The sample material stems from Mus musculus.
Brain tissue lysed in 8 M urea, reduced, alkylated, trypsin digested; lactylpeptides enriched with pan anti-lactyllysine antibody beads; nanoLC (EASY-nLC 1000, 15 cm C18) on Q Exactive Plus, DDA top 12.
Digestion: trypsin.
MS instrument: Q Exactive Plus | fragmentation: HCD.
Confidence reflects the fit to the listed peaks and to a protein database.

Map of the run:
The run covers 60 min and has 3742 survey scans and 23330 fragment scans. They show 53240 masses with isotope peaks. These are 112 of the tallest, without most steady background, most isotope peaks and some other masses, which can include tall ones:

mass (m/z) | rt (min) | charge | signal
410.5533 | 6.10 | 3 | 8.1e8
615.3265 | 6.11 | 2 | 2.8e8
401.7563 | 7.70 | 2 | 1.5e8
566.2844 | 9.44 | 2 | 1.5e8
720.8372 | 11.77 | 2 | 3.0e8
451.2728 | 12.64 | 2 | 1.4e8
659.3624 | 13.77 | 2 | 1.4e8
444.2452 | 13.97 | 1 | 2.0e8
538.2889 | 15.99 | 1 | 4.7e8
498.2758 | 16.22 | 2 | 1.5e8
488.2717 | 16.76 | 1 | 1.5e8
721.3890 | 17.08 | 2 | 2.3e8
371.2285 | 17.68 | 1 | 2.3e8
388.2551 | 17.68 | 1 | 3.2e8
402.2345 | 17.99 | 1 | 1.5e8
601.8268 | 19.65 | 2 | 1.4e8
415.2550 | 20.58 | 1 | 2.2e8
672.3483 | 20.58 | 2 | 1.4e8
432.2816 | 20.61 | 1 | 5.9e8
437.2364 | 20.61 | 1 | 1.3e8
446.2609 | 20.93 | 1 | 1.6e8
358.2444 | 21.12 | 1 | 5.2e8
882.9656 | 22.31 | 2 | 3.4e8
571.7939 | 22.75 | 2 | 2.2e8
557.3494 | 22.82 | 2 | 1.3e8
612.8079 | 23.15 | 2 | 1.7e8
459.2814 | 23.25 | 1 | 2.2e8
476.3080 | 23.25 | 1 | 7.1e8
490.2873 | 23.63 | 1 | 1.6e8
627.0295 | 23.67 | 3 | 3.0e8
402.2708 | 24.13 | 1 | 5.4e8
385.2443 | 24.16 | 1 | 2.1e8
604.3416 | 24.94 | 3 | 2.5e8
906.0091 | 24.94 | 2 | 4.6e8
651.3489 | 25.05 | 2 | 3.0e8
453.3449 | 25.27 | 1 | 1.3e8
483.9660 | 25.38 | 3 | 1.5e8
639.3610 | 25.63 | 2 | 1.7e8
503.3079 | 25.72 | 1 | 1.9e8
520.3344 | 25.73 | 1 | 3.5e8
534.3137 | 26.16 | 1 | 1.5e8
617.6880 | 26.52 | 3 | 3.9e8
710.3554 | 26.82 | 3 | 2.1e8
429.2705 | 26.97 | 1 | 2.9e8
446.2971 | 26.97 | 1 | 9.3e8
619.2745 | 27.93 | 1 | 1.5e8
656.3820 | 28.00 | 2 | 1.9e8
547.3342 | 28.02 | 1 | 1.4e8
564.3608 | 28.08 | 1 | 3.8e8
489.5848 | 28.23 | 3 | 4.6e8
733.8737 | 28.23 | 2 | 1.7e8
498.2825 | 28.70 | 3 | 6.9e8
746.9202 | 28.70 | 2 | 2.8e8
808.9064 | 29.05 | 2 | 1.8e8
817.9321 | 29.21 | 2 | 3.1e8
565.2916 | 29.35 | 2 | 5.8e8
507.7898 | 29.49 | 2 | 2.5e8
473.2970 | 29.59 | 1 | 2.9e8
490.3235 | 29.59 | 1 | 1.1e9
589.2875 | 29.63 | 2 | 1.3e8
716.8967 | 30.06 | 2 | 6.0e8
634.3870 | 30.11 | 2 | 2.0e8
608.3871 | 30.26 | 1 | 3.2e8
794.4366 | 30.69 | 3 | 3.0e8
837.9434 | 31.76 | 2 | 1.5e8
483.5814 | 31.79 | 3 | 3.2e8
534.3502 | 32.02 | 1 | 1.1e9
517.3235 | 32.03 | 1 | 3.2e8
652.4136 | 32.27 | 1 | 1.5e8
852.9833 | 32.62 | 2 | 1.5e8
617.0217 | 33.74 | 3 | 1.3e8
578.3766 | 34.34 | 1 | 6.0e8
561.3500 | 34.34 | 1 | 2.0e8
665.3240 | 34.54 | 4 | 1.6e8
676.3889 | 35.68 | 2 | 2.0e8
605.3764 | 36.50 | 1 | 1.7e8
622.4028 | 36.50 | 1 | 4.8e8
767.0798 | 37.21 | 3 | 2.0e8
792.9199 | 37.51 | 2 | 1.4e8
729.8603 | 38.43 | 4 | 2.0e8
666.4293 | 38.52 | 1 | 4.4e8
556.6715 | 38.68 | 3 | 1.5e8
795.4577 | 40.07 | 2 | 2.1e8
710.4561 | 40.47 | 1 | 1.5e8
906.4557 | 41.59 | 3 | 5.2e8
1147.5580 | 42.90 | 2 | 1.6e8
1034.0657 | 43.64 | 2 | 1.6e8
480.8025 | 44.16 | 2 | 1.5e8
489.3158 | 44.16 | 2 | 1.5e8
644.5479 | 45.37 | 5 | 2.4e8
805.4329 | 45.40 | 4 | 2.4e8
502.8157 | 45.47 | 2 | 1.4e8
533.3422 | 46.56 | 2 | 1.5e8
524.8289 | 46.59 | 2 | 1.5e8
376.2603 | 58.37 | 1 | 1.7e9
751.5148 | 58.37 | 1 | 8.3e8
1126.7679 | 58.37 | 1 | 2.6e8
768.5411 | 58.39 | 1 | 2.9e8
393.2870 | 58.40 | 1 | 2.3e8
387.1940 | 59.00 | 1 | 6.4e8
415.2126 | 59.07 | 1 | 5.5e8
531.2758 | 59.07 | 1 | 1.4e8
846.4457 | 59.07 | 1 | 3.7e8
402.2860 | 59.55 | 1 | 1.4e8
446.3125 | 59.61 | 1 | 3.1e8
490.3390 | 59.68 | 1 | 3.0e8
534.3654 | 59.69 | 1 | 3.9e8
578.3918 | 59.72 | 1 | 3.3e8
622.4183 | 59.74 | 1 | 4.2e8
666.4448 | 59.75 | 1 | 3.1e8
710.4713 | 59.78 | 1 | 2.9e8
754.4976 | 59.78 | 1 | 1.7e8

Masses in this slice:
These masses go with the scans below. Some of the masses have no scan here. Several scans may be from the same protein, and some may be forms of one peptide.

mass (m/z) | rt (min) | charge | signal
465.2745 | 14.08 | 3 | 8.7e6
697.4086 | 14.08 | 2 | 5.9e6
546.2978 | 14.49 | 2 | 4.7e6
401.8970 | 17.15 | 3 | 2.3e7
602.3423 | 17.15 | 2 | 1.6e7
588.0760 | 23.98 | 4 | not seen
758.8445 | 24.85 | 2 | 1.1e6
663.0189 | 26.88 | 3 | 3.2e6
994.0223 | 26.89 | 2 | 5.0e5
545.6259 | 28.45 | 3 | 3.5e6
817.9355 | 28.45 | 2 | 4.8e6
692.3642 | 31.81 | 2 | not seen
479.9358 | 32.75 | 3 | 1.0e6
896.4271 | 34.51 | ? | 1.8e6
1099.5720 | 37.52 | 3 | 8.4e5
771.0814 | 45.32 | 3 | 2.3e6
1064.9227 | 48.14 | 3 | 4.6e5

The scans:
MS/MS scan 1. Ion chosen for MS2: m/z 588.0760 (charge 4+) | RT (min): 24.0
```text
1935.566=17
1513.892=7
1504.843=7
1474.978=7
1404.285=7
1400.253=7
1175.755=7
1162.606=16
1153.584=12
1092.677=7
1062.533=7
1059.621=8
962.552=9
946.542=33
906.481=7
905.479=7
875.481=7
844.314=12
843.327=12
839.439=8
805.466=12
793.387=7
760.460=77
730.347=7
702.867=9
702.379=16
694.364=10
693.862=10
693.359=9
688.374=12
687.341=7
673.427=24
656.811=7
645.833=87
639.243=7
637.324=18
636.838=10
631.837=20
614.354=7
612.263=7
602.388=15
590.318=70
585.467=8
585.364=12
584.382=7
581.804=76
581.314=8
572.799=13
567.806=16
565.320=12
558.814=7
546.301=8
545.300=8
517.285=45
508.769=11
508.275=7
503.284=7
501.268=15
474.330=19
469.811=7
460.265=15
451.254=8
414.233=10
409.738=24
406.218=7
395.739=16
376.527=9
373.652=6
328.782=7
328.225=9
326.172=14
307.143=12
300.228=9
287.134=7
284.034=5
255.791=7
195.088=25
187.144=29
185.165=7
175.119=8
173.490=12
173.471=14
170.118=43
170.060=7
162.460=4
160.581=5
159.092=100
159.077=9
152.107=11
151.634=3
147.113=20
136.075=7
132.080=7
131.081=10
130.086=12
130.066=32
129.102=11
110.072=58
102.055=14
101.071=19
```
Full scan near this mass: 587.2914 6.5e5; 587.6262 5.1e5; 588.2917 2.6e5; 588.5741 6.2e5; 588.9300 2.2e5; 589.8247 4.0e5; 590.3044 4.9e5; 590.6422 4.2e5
Peaks accounted for: 101.071 immonium Q, 102.055 immonium E, 110.072 immonium H, 129.102 y(1)-H2O+, 130.086 y(1)-NH3+, 131.081 int GT-CO, 147.113 y(1)+, 159.077 int GT, 159.092 immonium W, 195.088 b(2)+, 287.134 int SAQ, 300.228 int K[hydroxyisobutyryl]I-CO, 328.225 int K[hydroxyisobutyryl]I, 409.738 b(8)++, 451.254 b(9)-H2O++, 460.265 b(9)++, 474.330 y(3)+, 501.268 int SAQK[hydroxyisobutyryl], 508.275 b(10)-H2O++, 508.769 b(10)-NH3++, 517.285 b(10)++, 565.320 b(5)+, 572.799 b(11)-H2O++, 581.804 b(11)++, 584.382 y(4)-H2O+, 585.364 y(4)-NH3+, 602.388 y(4)+, 636.838 b(12)-H2O++, 637.324 b(12)-NH3++, 645.833 b(12)++, 673.427 y(5)+, 693.359 b(13)-H2O++, 693.862 b(13)-NH3++, 694.364 b(13)-NH3++ M+1, 702.379 b(13)++, 760.460 y(6)+, 946.542 y(7)+, 1059.621 y(8)+, 1162.606 b(11)+
Call: HGTLRPGVTNEQLWSAQK[hydroxyisobutyryl]IK
Certainty: very likely
Source protein: Sideroflexin-5 (Sfxn5, Q925N0)

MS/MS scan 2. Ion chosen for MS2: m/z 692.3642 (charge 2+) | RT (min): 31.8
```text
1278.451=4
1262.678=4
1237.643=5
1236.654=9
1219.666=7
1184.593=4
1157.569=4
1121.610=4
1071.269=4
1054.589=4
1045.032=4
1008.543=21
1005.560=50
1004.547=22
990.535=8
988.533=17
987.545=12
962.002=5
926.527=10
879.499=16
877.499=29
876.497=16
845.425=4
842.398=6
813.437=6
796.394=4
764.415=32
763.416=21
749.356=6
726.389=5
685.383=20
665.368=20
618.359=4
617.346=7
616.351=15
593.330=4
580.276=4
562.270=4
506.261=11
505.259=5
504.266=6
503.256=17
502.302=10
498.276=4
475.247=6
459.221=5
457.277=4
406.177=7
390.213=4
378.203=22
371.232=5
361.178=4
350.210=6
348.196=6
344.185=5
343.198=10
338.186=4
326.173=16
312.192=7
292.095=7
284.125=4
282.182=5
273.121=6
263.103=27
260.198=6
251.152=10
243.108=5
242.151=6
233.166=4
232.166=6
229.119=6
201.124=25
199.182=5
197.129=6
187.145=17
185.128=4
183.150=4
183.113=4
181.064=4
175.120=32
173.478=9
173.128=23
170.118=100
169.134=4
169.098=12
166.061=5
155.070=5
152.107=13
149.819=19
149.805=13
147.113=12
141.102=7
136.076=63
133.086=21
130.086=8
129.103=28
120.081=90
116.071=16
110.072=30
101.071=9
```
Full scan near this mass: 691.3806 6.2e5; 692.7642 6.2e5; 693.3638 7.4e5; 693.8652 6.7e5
Peaks accounted for: 101.071 immonium Q, 120.081 immonium F, 129.103 y(1)-H2O+, 130.086 y(1)-NH3+, 136.076 immonium Y, 147.113 y(1)+, 260.198 y(2)+, 263.103 b(2)+, 348.196 a(3)+, 371.232 y(3)-NH3+, 406.177 int YNQ, 502.302 y(4)+, 665.368 y(5)+, 879.499 y(6)+, 990.535 y(7)-H2O+, 1008.543 y(7)+, 1236.654 y(9)+
Call: FDLEK[hydroxyisobutyryl]YNQLK
Certainty: likely
Source protein: Calcium uniporter protein, mitochondrial (Mcu, Q3UMR5), if the peptide is right

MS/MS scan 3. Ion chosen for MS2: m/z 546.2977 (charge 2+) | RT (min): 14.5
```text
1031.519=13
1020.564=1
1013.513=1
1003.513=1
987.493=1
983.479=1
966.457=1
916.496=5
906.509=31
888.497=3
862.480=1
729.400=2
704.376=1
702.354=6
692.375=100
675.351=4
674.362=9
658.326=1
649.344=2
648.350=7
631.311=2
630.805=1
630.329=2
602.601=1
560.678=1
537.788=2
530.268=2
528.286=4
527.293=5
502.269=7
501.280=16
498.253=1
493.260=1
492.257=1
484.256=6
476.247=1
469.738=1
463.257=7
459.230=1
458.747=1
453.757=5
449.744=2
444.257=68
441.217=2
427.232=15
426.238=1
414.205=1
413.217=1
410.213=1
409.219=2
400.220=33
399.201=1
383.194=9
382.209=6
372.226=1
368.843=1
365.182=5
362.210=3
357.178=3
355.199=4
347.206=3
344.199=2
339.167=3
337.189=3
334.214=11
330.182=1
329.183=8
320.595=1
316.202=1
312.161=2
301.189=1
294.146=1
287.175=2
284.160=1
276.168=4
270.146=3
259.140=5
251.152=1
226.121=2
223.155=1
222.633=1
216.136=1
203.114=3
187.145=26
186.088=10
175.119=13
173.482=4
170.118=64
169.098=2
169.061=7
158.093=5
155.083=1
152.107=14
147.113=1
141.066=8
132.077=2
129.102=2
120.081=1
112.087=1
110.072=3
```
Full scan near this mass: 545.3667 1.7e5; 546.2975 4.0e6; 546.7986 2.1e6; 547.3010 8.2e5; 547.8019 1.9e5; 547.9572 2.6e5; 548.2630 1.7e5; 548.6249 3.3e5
Peaks accounted for: 112.087 immonium R-NH3, 120.081 immonium F, 158.093 a(2)+, 169.061 b(2)-NH3+, 169.098 int PA, 175.119 y(1)+, 186.088 b(2)+, 222.633 y(4)++, 259.140 y(2)-NH3+, 270.146 int TPA, 276.168 y(2)+, 301.189 int NK[hydroxyisobutyryl]-CO, 329.183 int NK[hydroxyisobutyryl], 330.182 y(3)-NH3+, 334.214 int K[hydroxyisobutyryl]F-CO, 347.206 y(3)+, 362.210 int K[hydroxyisobutyryl]F, 372.226 a(3)+, 382.209 b(3)-H2O+, 383.194 b(3)-NH3+, 400.220 b(3)+, 427.232 y(4)-NH3+, 444.257 y(4)+, 453.757 y(7)++, 463.257 int K[hydroxyisobutyryl]FT, 502.269 y(8)-NH3++, 527.293 y(5)-H2O+, 528.286 y(5)-NH3+, 530.268 b(4)-NH3+, 537.788 prec-NH3++, 630.329 b(5)-H2O+, 631.311 b(5)-NH3+, 674.362 y(6)-H2O+, 675.351 y(6)-NH3+, 692.375 y(6)+, 888.497 y(7)-H2O+, 906.509 y(7)+
Call: ANK[hydroxyisobutyryl]FTPATR
Certainty: very likely
Source protein: Sideroflexin-5 (Sfxn5, Q925N0)

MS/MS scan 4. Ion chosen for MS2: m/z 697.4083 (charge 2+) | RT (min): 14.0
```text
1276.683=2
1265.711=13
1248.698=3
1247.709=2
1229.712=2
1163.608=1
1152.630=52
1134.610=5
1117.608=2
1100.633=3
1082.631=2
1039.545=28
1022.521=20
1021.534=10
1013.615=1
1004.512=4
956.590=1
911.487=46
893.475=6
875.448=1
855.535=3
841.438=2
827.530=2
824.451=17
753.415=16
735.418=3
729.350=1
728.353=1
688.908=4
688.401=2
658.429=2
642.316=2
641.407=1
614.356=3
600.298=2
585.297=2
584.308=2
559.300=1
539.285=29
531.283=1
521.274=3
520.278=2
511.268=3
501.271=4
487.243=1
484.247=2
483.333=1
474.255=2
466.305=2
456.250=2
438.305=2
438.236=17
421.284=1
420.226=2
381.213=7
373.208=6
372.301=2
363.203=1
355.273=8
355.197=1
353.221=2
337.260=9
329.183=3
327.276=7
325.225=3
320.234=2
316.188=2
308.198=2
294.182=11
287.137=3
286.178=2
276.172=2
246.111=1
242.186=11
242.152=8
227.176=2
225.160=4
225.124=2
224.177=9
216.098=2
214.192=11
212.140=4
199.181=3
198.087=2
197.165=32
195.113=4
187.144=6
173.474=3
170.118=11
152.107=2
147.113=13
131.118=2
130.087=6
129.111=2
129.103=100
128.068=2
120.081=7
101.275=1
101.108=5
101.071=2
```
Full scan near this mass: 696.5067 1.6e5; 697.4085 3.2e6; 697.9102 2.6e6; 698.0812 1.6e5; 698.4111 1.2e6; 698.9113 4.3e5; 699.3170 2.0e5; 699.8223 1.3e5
Peaks accounted for: 101.071 immonium Q, 101.108 a(1)+, 120.081 immonium F, 129.103 y(1)-H2O+, 130.087 y(1)-NH3+, 147.113 y(1)+, 198.087 int QS-H2O, 199.181 int II-CO, 214.192 a(2)+, 216.098 int QS, 224.177 b(2)-H2O+, 225.160 b(2)-NH3+, 227.176 int II, 242.152 int IQ, 242.186 b(2)+, 246.111 int TGS, 276.172 y(2)-H2O+, 286.178 int AK[hydroxyisobutyryl], 287.137 int QSA, 294.182 y(2)+, 316.188 int K[hydroxyisobutyryl]T, 327.276 a(3)+, 329.183 int IQS, 337.260 b(3)-H2O+, 355.197 int SAK[hydroxyisobutyryl]-H2O, 355.273 b(3)+, 363.203 y(3)-H2O+, 373.208 int SAK[hydroxyisobutyryl], 381.213 y(3)+, 420.226 y(4)-H2O+, 438.236 y(4)+, 456.250 y(8)++, 466.305 b(4)-NH3+, 474.255 int SAK[hydroxyisobutyryl]T, 483.333 b(4)+, 501.271 int QSAK[hydroxyisobutyryl], 511.268 y(9)-H2O++, 520.278 y(9)++, 521.274 y(5)-H2O+, 539.285 y(5)+, 641.407 b(6)+, 688.401 prec-H2O++, 688.908 prec-H2O++ M+1, 735.418 y(6)-H2O+, 753.415 y(6)+, 824.451 y(7)+, 855.535 b(7)+, 893.475 y(8)-H2O+, 911.487 y(8)+, 956.590 b(8)+, 1013.615 b(9)+, 1021.534 y(9)-H2O+, 1022.521 y(9)-NH3+, 1039.545 y(9)+, 1082.631 b(10)-H2O+, 1100.633 b(10)+, 1134.610 y(10)-H2O+, 1152.630 y(10)+, 1229.712 b(11)-H2O+, 1247.709 b(11)+, 1248.698 y(11)-NH3+, 1265.711 y(11)+
Call: KIIQSAK[hydroxyisobutyryl]TGSFK
Certainty: very likely
Source protein: ATP synthase F(0) complex subunit g, mitochondrial (Atp5mg, Q9CPQ8)

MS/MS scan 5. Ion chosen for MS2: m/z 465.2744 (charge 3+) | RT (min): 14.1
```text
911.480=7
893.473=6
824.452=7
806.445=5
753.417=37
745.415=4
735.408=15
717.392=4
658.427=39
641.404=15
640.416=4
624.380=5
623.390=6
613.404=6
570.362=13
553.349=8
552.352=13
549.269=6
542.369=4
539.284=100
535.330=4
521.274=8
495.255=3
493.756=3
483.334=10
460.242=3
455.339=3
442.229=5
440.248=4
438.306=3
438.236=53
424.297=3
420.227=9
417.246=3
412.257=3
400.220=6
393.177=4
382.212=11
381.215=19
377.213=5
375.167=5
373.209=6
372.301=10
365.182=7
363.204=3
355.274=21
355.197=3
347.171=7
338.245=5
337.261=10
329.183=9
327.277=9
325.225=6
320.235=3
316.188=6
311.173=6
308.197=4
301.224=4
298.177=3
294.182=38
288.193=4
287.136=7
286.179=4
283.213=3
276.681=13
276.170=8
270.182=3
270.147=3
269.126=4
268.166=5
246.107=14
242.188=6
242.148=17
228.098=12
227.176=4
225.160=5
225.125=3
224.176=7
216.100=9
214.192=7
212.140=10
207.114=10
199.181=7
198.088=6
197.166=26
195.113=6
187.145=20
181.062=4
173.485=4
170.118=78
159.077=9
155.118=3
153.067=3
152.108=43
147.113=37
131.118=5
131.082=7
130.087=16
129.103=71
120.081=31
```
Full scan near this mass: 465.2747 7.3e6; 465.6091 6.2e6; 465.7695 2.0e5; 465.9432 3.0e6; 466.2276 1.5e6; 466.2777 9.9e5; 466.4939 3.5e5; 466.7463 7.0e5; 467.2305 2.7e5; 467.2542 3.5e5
Same neutral mass as scan 4, in a different charge state and at about the same time. Shared peaks include that scan's y(1)+, y(2)+, y(3)+, y(4)+, y(5)+, y(6)+, y(7)+ and y(8)+.
Peaks accounted for: 120.081 immonium F, 129.103 y(1)-H2O+, 130.087 y(1)-NH3+, 131.082 int SA-CO, 147.113 y(1)+, 159.077 int SA, 198.088 int QS-H2O, 199.181 int II-CO, 214.192 a(2)+, 216.100 int QS, 224.176 b(2)-H2O+, 225.160 b(2)-NH3+, 227.176 int II, 228.098 int TGS-H2O, 242.188 b(2)+, 246.107 int TGS, 269.126 int QSA-H2O, 270.147 y(5)++, 276.170 y(2)-H2O+, 276.681 b(5)-H2O++, 286.179 int AK[hydroxyisobutyryl], 287.136 int QSA, 288.193 int K[hydroxyisobutyryl]T-CO, 294.182 y(2)+, 298.177 int K[hydroxyisobutyryl]T-H2O, 311.173 int IQS-H2O, 316.188 int K[hydroxyisobutyryl]T, 327.277 a(3)+, 329.183 int IQS, 337.261 b(3)-H2O+, 338.245 b(3)-NH3+, 355.197 int SAK[hydroxyisobutyryl]-H2O, 355.274 b(3)+, 363.204 y(3)-H2O+, 373.209 int SAK[hydroxyisobutyryl], 377.213 y(6)++, 381.215 y(3)+, 393.177 int TGSF, 400.220 int IQSA, 420.227 y(4)-H2O+, 438.236 y(4)+, 455.339 a(4)+, 460.242 int K[hydroxyisobutyryl]TGS, 483.334 b(4)+, 521.274 y(5)-H2O+, 539.284 y(5)+, 542.369 a(5)+, 552.352 b(5)-H2O+, 570.362 b(5)+, 613.404 a(6)+, 623.390 b(6)-H2O+, 624.380 b(6)-NH3+, 641.404 b(6)+, 735.408 y(6)-H2O+, 753.417 y(6)+, 806.445 y(7)-H2O+, 824.452 y(7)+, 893.473 y(8)-H2O+, 911.480 y(8)+
Call: KIIQSAK[hydroxyisobutyryl]TGSFK
Certainty: very likely
Source protein: ATP synthase F(0) complex subunit g, mitochondrial (Atp5mg, Q9CPQ8)

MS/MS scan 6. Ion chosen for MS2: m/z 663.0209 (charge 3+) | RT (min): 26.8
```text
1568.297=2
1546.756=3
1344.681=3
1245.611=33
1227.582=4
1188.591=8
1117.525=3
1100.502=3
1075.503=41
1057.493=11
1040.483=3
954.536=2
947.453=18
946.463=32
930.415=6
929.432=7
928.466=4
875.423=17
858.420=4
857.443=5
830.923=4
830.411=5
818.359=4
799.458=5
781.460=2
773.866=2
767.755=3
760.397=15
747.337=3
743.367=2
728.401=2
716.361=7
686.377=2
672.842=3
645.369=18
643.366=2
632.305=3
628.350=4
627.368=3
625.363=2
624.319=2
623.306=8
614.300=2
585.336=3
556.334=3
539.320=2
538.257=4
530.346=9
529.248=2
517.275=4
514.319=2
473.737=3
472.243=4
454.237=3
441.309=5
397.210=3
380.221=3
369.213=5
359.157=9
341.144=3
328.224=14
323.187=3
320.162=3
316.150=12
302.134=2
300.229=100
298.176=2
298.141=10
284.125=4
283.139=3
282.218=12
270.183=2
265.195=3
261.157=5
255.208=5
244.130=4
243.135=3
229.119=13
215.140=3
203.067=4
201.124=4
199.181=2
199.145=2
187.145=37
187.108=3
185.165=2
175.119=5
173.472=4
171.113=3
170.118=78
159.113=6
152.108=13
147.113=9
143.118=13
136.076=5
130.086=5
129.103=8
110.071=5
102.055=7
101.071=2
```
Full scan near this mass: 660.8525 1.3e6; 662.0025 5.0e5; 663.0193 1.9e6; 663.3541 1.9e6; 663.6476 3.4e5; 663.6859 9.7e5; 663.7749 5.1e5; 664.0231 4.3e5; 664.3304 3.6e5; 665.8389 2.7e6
Peaks accounted for: 102.055 immonium E, 129.103 y(1)-H2O+, 130.086 y(1)-NH3+, 143.118 int GI-CO, 147.113 y(1)+, 159.113 int SV-CO, 171.113 int GI, 187.108 int SV, 187.145 a(1)+, 201.124 int LD-CO, 203.067 int DS, 215.140 int IE-CO, 229.119 int LD, 243.135 int IE, 244.130 y(2)-NH3+, 261.157 y(2)+, 270.183 int VGI, 284.125 int DSV-H2O, 298.141 int LDS-H2O, 300.229 a(2)+, 302.134 int DSV, 316.150 int LDS, 323.187 y(5)++, 328.224 b(2)+, 359.157 int DSVG, 441.309 b(3)+, 473.737 y(8)++, 529.248 y(9)-H2O++, 530.346 y(4)+, 538.257 y(9)++, 556.334 b(4)+, 614.300 y(11)-H2O++, 623.306 y(11)++, 625.363 b(5)-H2O+, 628.350 y(5)-NH3+, 643.366 b(5)+, 645.369 y(5)+, 672.842 y(12)++, 716.361 y(13)++, 743.367 y(6)-NH3+, 760.397 y(6)+, 773.866 y(14)++, 799.458 b(7)+, 830.411 y(15)++, 875.423 y(7)+, 929.432 y(8)-NH3+, 946.463 y(8)+, 1057.493 y(9)-H2O+, 1075.503 y(9)+, 1188.591 y(10)+, 1245.611 y(11)+, 1344.681 y(12)+, 1546.756 y(14)+
Call: K[hydroxyisobutyryl]ILDSVGIEADDDRLNK
Certainty: very likely
Source protein: Large ribosomal subunit protein P2 (Rplp2, P99027)

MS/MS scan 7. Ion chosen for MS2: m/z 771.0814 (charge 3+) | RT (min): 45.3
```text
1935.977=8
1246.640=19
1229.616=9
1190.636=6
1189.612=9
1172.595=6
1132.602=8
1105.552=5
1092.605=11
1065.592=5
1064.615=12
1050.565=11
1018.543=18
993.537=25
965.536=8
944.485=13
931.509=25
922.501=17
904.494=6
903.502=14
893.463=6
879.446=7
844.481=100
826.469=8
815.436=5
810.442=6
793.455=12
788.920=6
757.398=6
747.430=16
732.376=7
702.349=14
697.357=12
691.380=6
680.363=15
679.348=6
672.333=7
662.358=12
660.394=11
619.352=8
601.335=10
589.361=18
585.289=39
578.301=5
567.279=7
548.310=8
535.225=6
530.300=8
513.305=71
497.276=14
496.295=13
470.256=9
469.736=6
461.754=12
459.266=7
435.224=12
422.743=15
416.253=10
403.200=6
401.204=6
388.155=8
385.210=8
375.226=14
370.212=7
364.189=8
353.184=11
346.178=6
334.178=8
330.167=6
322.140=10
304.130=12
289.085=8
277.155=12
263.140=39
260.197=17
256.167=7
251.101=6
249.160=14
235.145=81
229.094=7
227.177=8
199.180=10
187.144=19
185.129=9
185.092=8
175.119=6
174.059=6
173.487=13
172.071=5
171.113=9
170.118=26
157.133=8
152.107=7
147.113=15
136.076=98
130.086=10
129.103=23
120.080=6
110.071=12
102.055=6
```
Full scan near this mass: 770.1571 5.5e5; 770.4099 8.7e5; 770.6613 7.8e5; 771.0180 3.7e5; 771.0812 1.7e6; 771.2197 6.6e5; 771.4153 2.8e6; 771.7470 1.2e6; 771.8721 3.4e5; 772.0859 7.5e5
Peaks accounted for: 129.103 y(1)-H2O+, 130.086 y(1)-NH3+, 136.076 immonium Y, 147.113 y(1)+, 157.133 int LA-CO, 171.113 int VA, 172.071 int GN, 185.092 int SP, 185.129 int LA, 199.180 int LL-CO, 227.177 int LL, 229.094 int GGN, 235.145 a(2)+, 249.160 int YL-CO, 251.101 int SY, 256.167 int LAA, 260.197 y(2)+, 263.140 b(2)+, 277.155 int YL, 304.130 int ASY-H2O, 322.140 int ASY, 330.167 int K[hydroxyisobutyryl]D, 334.178 b(3)+, 346.178 int SYL-H2O, 364.189 int SYL, 375.226 y(3)+, 401.204 int AK[hydroxyisobutyryl]D, 403.200 b(4)-H2O+, 422.743 y(7)++, 435.224 int ASYL, 585.289 int PSAK[hydroxyisobutyryl]D, 589.361 y(4)+, 660.394 y(5)+, 679.348 b(6)-H2O+, 680.363 y(13)++, 697.357 b(6)+, 747.430 y(6)+, 810.442 b(7)+, 826.469 y(7)-H2O+, 844.481 y(7)+, 931.509 y(8)+, 1018.543 y(9)+, 1065.592 b(10)+, 1132.602 y(10)+, 1172.595 y(11)-NH3+, 1189.612 y(11)+, 1229.616 y(12)-NH3+, 1246.640 y(12)+
Call: YVASYLLAALGGNSSPSAK[hydroxyisobutyryl]DIK
Certainty: very likely
Source protein: Large ribosomal subunit protein P2 (Rplp2, P99027)

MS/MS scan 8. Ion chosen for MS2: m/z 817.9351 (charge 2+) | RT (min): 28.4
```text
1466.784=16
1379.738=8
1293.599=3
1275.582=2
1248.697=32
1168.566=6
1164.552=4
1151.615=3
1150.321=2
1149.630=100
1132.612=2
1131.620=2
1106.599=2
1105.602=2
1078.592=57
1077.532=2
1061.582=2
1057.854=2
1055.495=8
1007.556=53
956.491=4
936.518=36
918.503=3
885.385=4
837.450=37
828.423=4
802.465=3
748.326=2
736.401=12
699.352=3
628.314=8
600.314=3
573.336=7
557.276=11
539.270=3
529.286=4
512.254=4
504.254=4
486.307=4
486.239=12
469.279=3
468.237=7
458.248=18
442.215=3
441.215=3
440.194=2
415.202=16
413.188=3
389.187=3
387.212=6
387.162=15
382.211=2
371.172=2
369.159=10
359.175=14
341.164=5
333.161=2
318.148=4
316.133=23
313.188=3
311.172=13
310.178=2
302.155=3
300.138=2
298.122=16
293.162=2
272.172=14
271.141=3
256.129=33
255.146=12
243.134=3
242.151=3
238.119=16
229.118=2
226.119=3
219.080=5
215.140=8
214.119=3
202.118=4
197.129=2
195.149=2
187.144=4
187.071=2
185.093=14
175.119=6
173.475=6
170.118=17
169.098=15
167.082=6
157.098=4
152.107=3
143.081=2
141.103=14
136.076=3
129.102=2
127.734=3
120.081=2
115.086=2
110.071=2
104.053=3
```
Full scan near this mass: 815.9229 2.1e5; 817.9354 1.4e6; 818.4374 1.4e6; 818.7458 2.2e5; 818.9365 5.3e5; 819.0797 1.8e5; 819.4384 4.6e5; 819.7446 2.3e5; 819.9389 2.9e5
Peaks accounted for: 104.053 immonium M, 115.086 int AA-CO, 136.076 immonium Y, 141.103 a(2)+, 143.081 int AA, 157.098 int PS-CO, 167.082 int PS-H2O, 169.098 b(2)+, 175.119 y(1)+, 185.093 int PS, 214.119 int AAA, 219.080 int SM, 238.119 b(3)-H2O+, 242.151 int VAA, 255.146 y(2)-NH3+, 256.129 b(3)+, 272.172 y(2)+, 298.122 int PSM-H2O, 300.138 int SMV-H2O, 302.155 int MVA, 313.188 int VAAA, 316.133 int PSM, 318.148 int SMV, 369.159 b(4)-H2O+, 389.187 int SMVA, 415.202 int PSMV, 458.248 a(5)+, 469.279 y(3)-NH3+, 486.239 b(5)+, 486.307 y(3)+, 539.270 b(6)-H2O+, 557.276 b(6)+, 573.336 y(4)+, 628.314 b(7)+, 699.352 b(8)+, 736.401 y(5)+, 837.450 y(6)+, 918.503 y(7)-H2O+, 936.518 y(7)+, 1007.556 y(8)+, 1078.592 y(9)+, 1131.620 y(10)-H2O+, 1132.612 y(10)-NH3+, 1149.630 y(10)+, 1248.697 y(11)+, 1379.738 y(12)+, 1466.784 y(13)+
Call: APSMVAAAVTYSK[hydroxyisobutyryl]PR
Certainty: very likely
Source protein: ATP synthase F(0) complex subunit g, mitochondrial (Atp5mg, Q9CPQ8)

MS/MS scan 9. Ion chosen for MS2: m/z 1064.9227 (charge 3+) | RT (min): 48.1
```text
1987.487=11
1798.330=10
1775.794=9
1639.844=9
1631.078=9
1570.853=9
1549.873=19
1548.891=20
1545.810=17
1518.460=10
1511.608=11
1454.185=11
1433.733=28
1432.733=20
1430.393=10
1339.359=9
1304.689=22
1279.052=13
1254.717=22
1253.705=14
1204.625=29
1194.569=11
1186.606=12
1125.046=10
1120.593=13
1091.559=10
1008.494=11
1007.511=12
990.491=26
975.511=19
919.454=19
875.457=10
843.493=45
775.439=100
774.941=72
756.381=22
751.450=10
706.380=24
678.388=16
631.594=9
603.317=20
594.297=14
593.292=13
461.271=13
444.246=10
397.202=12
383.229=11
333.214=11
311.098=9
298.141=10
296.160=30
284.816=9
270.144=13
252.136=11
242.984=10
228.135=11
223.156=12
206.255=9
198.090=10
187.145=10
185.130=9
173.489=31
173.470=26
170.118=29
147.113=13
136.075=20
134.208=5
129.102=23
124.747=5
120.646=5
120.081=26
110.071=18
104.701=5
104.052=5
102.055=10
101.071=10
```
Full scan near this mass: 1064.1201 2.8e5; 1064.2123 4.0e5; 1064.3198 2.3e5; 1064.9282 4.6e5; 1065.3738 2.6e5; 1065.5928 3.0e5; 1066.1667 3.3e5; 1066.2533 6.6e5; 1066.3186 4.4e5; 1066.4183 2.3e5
Peaks accounted for: 101.071 immonium Q, 102.055 immonium E, 110.071 immonium H, 120.081 immonium F, 129.102 y(1)-H2O+, 136.075 immonium Y, 147.113 y(1)+, 185.130 b(2)+, 252.136 int TPA-H2O, 270.144 int TPA, 296.160 int PPT, 298.141 int PAE, 333.214 y(3)+, 383.229 int IPTA, 444.246 y(4)-NH3+, 461.271 y(4)+, 593.292 int PPTPAE, 594.297 b(9)-NH3++, 756.381 b(6)+, 774.941 y(15)++, 775.439 y(15)++ M+1, 843.493 y(8)+, 919.454 b(7)+, 990.491 b(8)+, 1186.606 b(9)-H2O+, 1204.625 b(9)+, 1253.705 y(12)+, 1432.733 b(11)+, 1433.733 b(11)+ M+1, 1545.810 b(12)+, 1548.891 y(15)+
Call: LATFWHYAK[hydroxyisobutyryl]VELVPPTPAEIPTAIQSVK
Certainty: toss-up
Source protein: ATP synthase F(0) complex subunit g, mitochondrial (Atp5mg, Q9CPQ8), if the peptide is right

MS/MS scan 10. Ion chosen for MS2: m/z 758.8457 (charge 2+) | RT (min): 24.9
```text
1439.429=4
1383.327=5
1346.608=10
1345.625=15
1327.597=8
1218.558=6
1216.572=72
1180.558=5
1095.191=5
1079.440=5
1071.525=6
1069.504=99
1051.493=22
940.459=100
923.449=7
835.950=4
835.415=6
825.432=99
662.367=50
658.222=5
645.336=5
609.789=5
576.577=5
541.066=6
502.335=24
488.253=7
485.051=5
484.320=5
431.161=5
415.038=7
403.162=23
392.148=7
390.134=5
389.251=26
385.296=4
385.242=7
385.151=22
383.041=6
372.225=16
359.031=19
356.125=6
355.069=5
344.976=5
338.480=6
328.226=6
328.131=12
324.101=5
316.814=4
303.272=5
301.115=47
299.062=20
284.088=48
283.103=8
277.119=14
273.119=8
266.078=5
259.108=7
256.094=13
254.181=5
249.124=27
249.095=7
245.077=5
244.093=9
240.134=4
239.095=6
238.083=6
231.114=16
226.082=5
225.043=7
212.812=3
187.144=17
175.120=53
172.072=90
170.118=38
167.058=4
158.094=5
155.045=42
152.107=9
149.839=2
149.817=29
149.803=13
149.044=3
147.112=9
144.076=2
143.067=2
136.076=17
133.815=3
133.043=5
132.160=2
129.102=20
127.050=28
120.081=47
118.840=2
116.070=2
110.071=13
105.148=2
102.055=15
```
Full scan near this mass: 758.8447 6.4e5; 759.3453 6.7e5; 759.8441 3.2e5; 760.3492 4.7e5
Peaks accounted for: 102.055 immonium E, 120.081 immonium F, 133.043 immonium C(cam), 136.076 immonium Y, 144.076 a(2)+, 155.045 b(2)-NH3+, 158.094 y(1)-NH3+, 172.072 b(2)+, 175.120 y(1)+, 226.082 int NE-H2O, 244.093 int NE, 245.077 int ED, 249.124 int EF-CO, 259.108 int EF-H2O, 273.119 a(3)+, 277.119 int EF, 283.103 b(3)-H2O+, 284.088 b(3)-NH3+, 301.115 b(3)+, 324.101 int YC[Carbamidomethyl], 328.226 int LK[hydroxyisobutyryl], 372.225 y(2)-NH3+, 389.251 y(2)+, 392.148 int FED, 431.161 b(4)-NH3+, 488.253 int C[Carbamidomethyl]LK[hydroxyisobutyryl], 502.335 y(3)+, 645.336 y(4)-NH3+, 662.367 y(4)+, 825.432 y(5)+, 940.459 y(6)+, 1051.493 y(7)-H2O+, 1069.504 y(7)+, 1216.572 y(8)+, 1327.597 y(9)-H2O+, 1345.625 y(9)+
Call: GNEFEDYC[Carbamidomethyl]LK[hydroxyisobutyryl]R
Certainty: very likely
Source protein: Probable ATP-dependent RNA helicase DDX6 (Ddx6, P54823)

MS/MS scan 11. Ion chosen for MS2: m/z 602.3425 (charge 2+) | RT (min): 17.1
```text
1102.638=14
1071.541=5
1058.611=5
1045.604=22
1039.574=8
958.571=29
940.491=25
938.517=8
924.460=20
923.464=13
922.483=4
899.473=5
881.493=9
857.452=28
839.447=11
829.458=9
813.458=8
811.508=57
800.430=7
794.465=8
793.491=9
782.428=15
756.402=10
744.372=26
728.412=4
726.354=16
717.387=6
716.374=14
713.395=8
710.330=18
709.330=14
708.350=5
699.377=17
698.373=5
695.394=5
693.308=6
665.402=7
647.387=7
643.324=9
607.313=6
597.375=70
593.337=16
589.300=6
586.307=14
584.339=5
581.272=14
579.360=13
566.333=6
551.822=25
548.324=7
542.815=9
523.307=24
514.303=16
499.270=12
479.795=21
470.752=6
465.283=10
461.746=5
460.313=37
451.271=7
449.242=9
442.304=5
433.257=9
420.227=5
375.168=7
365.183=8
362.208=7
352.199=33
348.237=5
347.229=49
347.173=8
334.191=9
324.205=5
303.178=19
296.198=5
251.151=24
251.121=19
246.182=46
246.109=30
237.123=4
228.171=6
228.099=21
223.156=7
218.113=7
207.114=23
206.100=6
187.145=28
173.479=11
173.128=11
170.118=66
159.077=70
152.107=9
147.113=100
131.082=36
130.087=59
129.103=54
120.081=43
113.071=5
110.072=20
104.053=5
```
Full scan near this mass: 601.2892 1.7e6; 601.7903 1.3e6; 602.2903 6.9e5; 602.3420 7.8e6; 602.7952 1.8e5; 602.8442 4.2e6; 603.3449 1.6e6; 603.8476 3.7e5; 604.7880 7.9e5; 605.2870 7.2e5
Peaks accounted for: 110.072 immonium H, 120.081 immonium F, 129.103 y(1)-H2O+, 130.087 y(1)-NH3+, 131.082 a(2)+, 147.113 y(1)+, 159.077 b(2)+, 218.113 a(3)+, 223.156 int HL-CO, 228.099 b(3)-H2O+, 228.171 y(2)-H2O+, 246.109 b(3)+, 246.182 y(2)+, 251.151 int HL, 324.205 int K[hydroxyisobutyryl]H-CO, 347.229 y(3)+, 352.199 int K[hydroxyisobutyryl]H, 362.208 int FK[hydroxyisobutyryl], 375.168 b(4)-H2O+, 420.227 b(7)-H2O++, 442.304 y(4)-H2O+, 449.242 int SFK[hydroxyisobutyryl], 451.271 int HLTV, 460.313 y(4)+, 465.283 int K[hydroxyisobutyryl]HL, 470.752 b(8)-H2O++, 479.795 y(7)++, 499.270 int FK[hydroxyisobutyryl]H, 514.303 y(8)-H2O++, 523.307 y(8)++, 542.815 y(9)-H2O++, 551.822 y(9)++, 566.333 int K[hydroxyisobutyryl]HLT, 579.360 y(5)-H2O+, 589.300 b(5)-H2O+, 593.337 prec-H2O++, 597.375 y(5)+, 607.313 b(5)+, 716.374 a(6)+, 726.354 b(6)-H2O+, 744.372 b(6)+, 793.491 y(6)-H2O+, 811.508 y(6)+, 829.458 a(7)+, 839.447 b(7)-H2O+, 857.452 b(7)+, 940.491 b(8)-H2O+, 958.571 y(7)+, 1039.574 b(9)-H2O+, 1045.604 y(8)+, 1102.638 y(9)+
Call: TGSFK[hydroxyisobutyryl]HLTVK
Certainty: very likely
Source protein: ATP synthase F(0) complex subunit g, mitochondrial (Atp5mg, Q9CPQ8)

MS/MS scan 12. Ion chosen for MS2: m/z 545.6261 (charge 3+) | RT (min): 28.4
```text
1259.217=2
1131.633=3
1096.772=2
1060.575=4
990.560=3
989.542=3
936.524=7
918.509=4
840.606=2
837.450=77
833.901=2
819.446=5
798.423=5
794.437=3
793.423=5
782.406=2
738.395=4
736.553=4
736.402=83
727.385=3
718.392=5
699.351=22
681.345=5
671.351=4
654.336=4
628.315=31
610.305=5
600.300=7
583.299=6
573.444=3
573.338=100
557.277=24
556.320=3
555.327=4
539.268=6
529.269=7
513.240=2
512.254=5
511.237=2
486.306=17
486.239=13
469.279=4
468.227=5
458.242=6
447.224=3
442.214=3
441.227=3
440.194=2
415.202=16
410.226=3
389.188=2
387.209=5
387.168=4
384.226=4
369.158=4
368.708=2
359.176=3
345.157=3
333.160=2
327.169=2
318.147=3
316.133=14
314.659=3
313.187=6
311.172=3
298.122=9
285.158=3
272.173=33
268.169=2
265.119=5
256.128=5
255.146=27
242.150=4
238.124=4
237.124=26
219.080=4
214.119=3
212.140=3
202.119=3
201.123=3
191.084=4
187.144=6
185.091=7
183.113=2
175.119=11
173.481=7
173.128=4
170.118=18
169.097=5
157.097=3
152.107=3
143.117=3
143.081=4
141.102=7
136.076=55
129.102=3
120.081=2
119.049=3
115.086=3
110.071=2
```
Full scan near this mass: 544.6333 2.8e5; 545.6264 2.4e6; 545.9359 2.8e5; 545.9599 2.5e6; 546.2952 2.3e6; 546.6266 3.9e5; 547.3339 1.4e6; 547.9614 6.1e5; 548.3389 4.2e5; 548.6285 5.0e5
The same neutral mass as scan 8, in a different charge state and at about the same time. The peaks in common include that scan's b(8)+, y(1)+, y(2)+, y(3)+, y(4)+, y(5)+, y(6)+ and y(7)+.
Peaks accounted for: 115.086 int AA-CO, 136.076 immonium Y, 141.102 a(2)+, 143.081 int AA, 157.097 int PS-CO, 169.097 b(2)+, 173.128 int VT-CO, 175.119 y(1)+, 183.113 int VT-H2O, 185.091 int PS, 191.084 int SM-CO, 201.123 int VT, 214.119 int AAA, 219.080 int SM, 237.124 int TY-CO, 242.150 int VAA, 255.146 y(2)-NH3+, 256.128 b(3)+, 265.119 int TY, 272.173 y(2)+, 298.122 int PSM-H2O, 313.187 int VAAA, 316.133 int PSM, 318.147 int SMV, 359.176 a(4)+, 368.708 y(5)++, 369.158 b(4)-H2O+, 387.168 b(4)+, 389.188 int SMVA, 410.226 y(6)-H2O++, 415.202 int PSMV, 458.242 a(5)+, 468.227 b(5)-H2O+, 469.279 y(3)-NH3+, 486.239 b(5)+, 486.306 y(3)+, 539.268 b(6)-H2O+, 555.327 y(4)-H2O+, 557.277 b(6)+, 573.338 y(4)+, 610.305 b(7)-H2O+, 628.315 b(7)+, 681.345 b(8)-H2O+, 699.351 b(8)+, 718.392 y(5)-H2O+, 736.402 y(5)+, 798.423 b(9)+, 819.446 y(6)-H2O+, 837.450 y(6)+, 918.509 y(7)-H2O+, 936.524 y(7)+, 989.542 y(8)-H2O+, 1060.575 y(9)-H2O+, 1131.633 y(10)-H2O+
Call: APSMVAAAVTYSK[hydroxyisobutyryl]PR
Certainty: very likely
Source protein: ATP synthase F(0) complex subunit g, mitochondrial (Atp5mg, Q9CPQ8)

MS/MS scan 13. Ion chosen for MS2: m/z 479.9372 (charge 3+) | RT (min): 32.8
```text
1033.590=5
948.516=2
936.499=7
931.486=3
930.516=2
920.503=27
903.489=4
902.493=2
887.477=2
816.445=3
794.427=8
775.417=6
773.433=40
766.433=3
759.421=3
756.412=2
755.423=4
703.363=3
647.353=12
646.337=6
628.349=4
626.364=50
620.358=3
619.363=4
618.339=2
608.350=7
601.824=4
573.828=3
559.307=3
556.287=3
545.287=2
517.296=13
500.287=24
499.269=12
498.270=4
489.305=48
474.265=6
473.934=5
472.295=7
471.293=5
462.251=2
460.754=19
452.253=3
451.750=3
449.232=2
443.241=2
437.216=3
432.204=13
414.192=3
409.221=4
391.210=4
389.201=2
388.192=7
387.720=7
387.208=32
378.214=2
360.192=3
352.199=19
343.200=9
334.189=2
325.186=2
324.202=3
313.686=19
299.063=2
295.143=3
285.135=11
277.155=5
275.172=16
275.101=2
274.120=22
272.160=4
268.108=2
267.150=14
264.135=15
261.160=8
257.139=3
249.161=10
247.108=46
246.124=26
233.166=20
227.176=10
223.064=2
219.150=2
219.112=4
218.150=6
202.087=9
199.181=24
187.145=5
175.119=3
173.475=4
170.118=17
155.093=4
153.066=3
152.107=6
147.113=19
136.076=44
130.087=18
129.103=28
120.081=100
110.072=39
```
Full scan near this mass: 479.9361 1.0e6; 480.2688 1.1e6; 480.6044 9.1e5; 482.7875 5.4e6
Peaks accounted for: 110.072 immonium H, 120.081 immonium F, 129.103 y(1)-H2O+, 130.087 y(1)-NH3+, 136.076 immonium Y, 147.113 y(1)+, 199.181 int LL-CO, 218.150 y(2)+, 227.176 int LL, 233.166 int LF-CO, 249.161 int YL-CO, 257.139 int FH-CO, 261.160 int LF, 264.135 a(2)+, 267.150 int FF-CO, 272.160 int K[hydroxyisobutyryl]G, 274.120 b(2)-H2O+, 275.101 b(2)-NH3+, 275.172 y(3)+, 277.155 int YL, 285.135 int FH, 295.143 int FF, 313.686 y(5)++, 324.202 int HK[hydroxyisobutyryl]-CO, 343.200 int K[hydroxyisobutyryl]GA, 352.199 int HK[hydroxyisobutyryl], 387.208 b(3)-H2O+, 388.192 b(3)-NH3+, 409.221 int HK[hydroxyisobutyryl]G, 432.204 int FFH, 460.754 y(7)++, 471.293 y(4)-H2O+, 473.934 prec-H2O+++, 474.265 prec-NH3+++, 489.305 y(4)+, 499.269 int FHK[hydroxyisobutyryl], 500.287 b(4)-H2O+, 517.296 y(8)++, 545.287 int LFFH, 556.287 int FHK[hydroxyisobutyryl]G, 601.824 b(9)-H2O++, 626.364 y(5)+, 646.337 int FFHK[hydroxyisobutyryl], 647.353 b(5)-H2O+, 756.412 y(6)-NH3+, 773.433 y(6)+, 794.427 b(6)-H2O+, 920.503 y(7)+, 931.486 b(7)-H2O+, 1033.590 y(8)+
Call: QYLLFFHK[hydroxyisobutyryl]GAK
Certainty: very likely
Source protein: Calcium uniporter protein, mitochondrial (Mcu, Q3UMR5)

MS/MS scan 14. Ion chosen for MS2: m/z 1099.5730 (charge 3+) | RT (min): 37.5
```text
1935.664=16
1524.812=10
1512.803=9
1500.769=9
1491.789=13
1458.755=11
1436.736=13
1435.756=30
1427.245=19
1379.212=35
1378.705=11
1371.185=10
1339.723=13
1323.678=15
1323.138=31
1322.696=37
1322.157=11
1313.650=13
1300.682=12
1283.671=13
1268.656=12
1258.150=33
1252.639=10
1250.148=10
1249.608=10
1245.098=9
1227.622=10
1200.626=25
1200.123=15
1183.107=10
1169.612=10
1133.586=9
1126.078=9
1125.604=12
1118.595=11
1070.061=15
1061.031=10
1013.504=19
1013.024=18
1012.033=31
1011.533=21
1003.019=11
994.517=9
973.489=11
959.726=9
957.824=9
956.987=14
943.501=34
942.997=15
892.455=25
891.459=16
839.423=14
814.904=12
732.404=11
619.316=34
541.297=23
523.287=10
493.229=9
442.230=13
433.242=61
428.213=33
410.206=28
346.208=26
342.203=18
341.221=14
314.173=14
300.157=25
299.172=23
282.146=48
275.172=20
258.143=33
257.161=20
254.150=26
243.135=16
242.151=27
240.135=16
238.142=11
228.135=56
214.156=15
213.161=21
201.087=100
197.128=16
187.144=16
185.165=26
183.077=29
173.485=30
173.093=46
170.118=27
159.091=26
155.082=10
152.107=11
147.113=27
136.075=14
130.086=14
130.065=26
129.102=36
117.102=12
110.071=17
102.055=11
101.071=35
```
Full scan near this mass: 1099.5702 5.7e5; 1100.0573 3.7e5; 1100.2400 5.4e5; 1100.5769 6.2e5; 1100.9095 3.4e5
Peaks accounted for: 101.071 immonium Q, 102.055 a(1)+, 110.071 immonium H, 129.102 y(1)-H2O+, 130.086 y(1)-NH3+, 136.075 immonium Y, 147.113 y(1)+, 159.091 immonium W, 173.093 a(2)+, 183.077 b(2)-H2O+, 201.087 b(2)+, 254.150 int PGV, 257.161 y(2)-H2O+, 258.143 y(2)-NH3+, 275.172 y(2)+, 282.146 b(3)-H2O+, 299.172 int AVQ, 300.157 b(3)+, 341.221 int VQL, 346.208 y(3)+, 410.206 b(4)-H2O+, 428.213 b(4)+, 433.242 y(4)+, 493.229 int DYK[hydroxyisobutyryl], 523.287 b(5)-H2O+, 541.297 b(5)+, 619.316 y(5)+, 732.404 y(6)+, 942.997 y(17)++, 1003.019 y(18)-NH3++, 1011.533 y(18)++, 1012.033 y(18)++ M+1, 1118.595 y(19)++, 1200.123 y(20)++, 1200.626 y(20)++ M+1, 1313.650 y(22)-NH3++, 1322.157 y(22)++, 1378.705 y(23)++, 1379.212 y(23)++ M+1
Call: EAVQLLEDYK[hydroxyisobutyryl]HGTLRPGVTNEQLWSAQK
Certainty: very likely
Source protein: Sideroflexin-5 (Sfxn5, Q925N0)

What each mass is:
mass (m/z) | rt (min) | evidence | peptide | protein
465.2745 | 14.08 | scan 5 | KIIQSAK[hydroxyisobutyryl]TGSFK | Atp5mg
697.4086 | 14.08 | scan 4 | KIIQSAK[hydroxyisobutyryl]TGSFK | Atp5mg
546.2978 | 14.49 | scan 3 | ANK[hydroxyisobutyryl]FTPATR | Sfxn5
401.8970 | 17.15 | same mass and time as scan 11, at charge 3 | TGSFK[hydroxyisobutyryl]HLTVK | Atp5mg
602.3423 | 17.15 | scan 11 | TGSFK[hydroxyisobutyryl]HLTVK | Atp5mg
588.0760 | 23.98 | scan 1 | HGTLRPGVTNEQLWSAQK[hydroxyisobutyryl]IK | Sfxn5
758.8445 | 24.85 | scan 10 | GNEFEDYC[Carbamidomethyl]LK[hydroxyisobutyryl]R | Ddx6
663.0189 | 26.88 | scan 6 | K[hydroxyisobutyryl]ILDSVGIEADDDRLNK | Rplp2
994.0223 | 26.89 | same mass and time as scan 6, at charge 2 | K[hydroxyisobutyryl]ILDSVGIEADDDRLNK | Rplp2
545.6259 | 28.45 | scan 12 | APSMVAAAVTYSK[hydroxyisobutyryl]PR | Atp5mg
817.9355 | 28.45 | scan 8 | APSMVAAAVTYSK[hydroxyisobutyryl]PR | Atp5mg
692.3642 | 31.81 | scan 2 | FDLEK[hydroxyisobutyryl]YNQLK (uncertain) | Mcu, if the peptide is right
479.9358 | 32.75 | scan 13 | QYLLFFHK[hydroxyisobutyryl]GAK | Mcu
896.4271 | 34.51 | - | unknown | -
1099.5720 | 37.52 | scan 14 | EAVQLLEDYK[hydroxyisobutyryl]HGTLRPGVTNEQLWSAQK | Sfxn5
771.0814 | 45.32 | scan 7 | YVASYLLAALGGNSSPSAK[hydroxyisobutyryl]DIK | Rplp2
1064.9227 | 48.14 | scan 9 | LATFWHYAK[hydroxyisobutyryl]VELVPPTPAEIPTAIQSVK (only a guess) | Atp5mg, if the peptide is right

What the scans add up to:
- Scans 1, 3 and 14: 3 peptides of Sideroflexin-5 (Sfxn5, Q925N0). These scans cover residues 64-93 and 190-198 of its 342 residues.
- Scans 4, 5, 8, 11 and 12: 3 peptides of ATP synthase F(0) complex subunit g, mitochondrial (Atp5mg, Q9CPQ8). These scans cover residues 12-26 and 55-71 of its 103 residues. Scan 9 may belong here too.
- Scans 6 and 7: 2 peptides of Large ribosomal subunit protein P2 (Rplp2, P99027). These scans cover residues 3-41 of its 115 residues.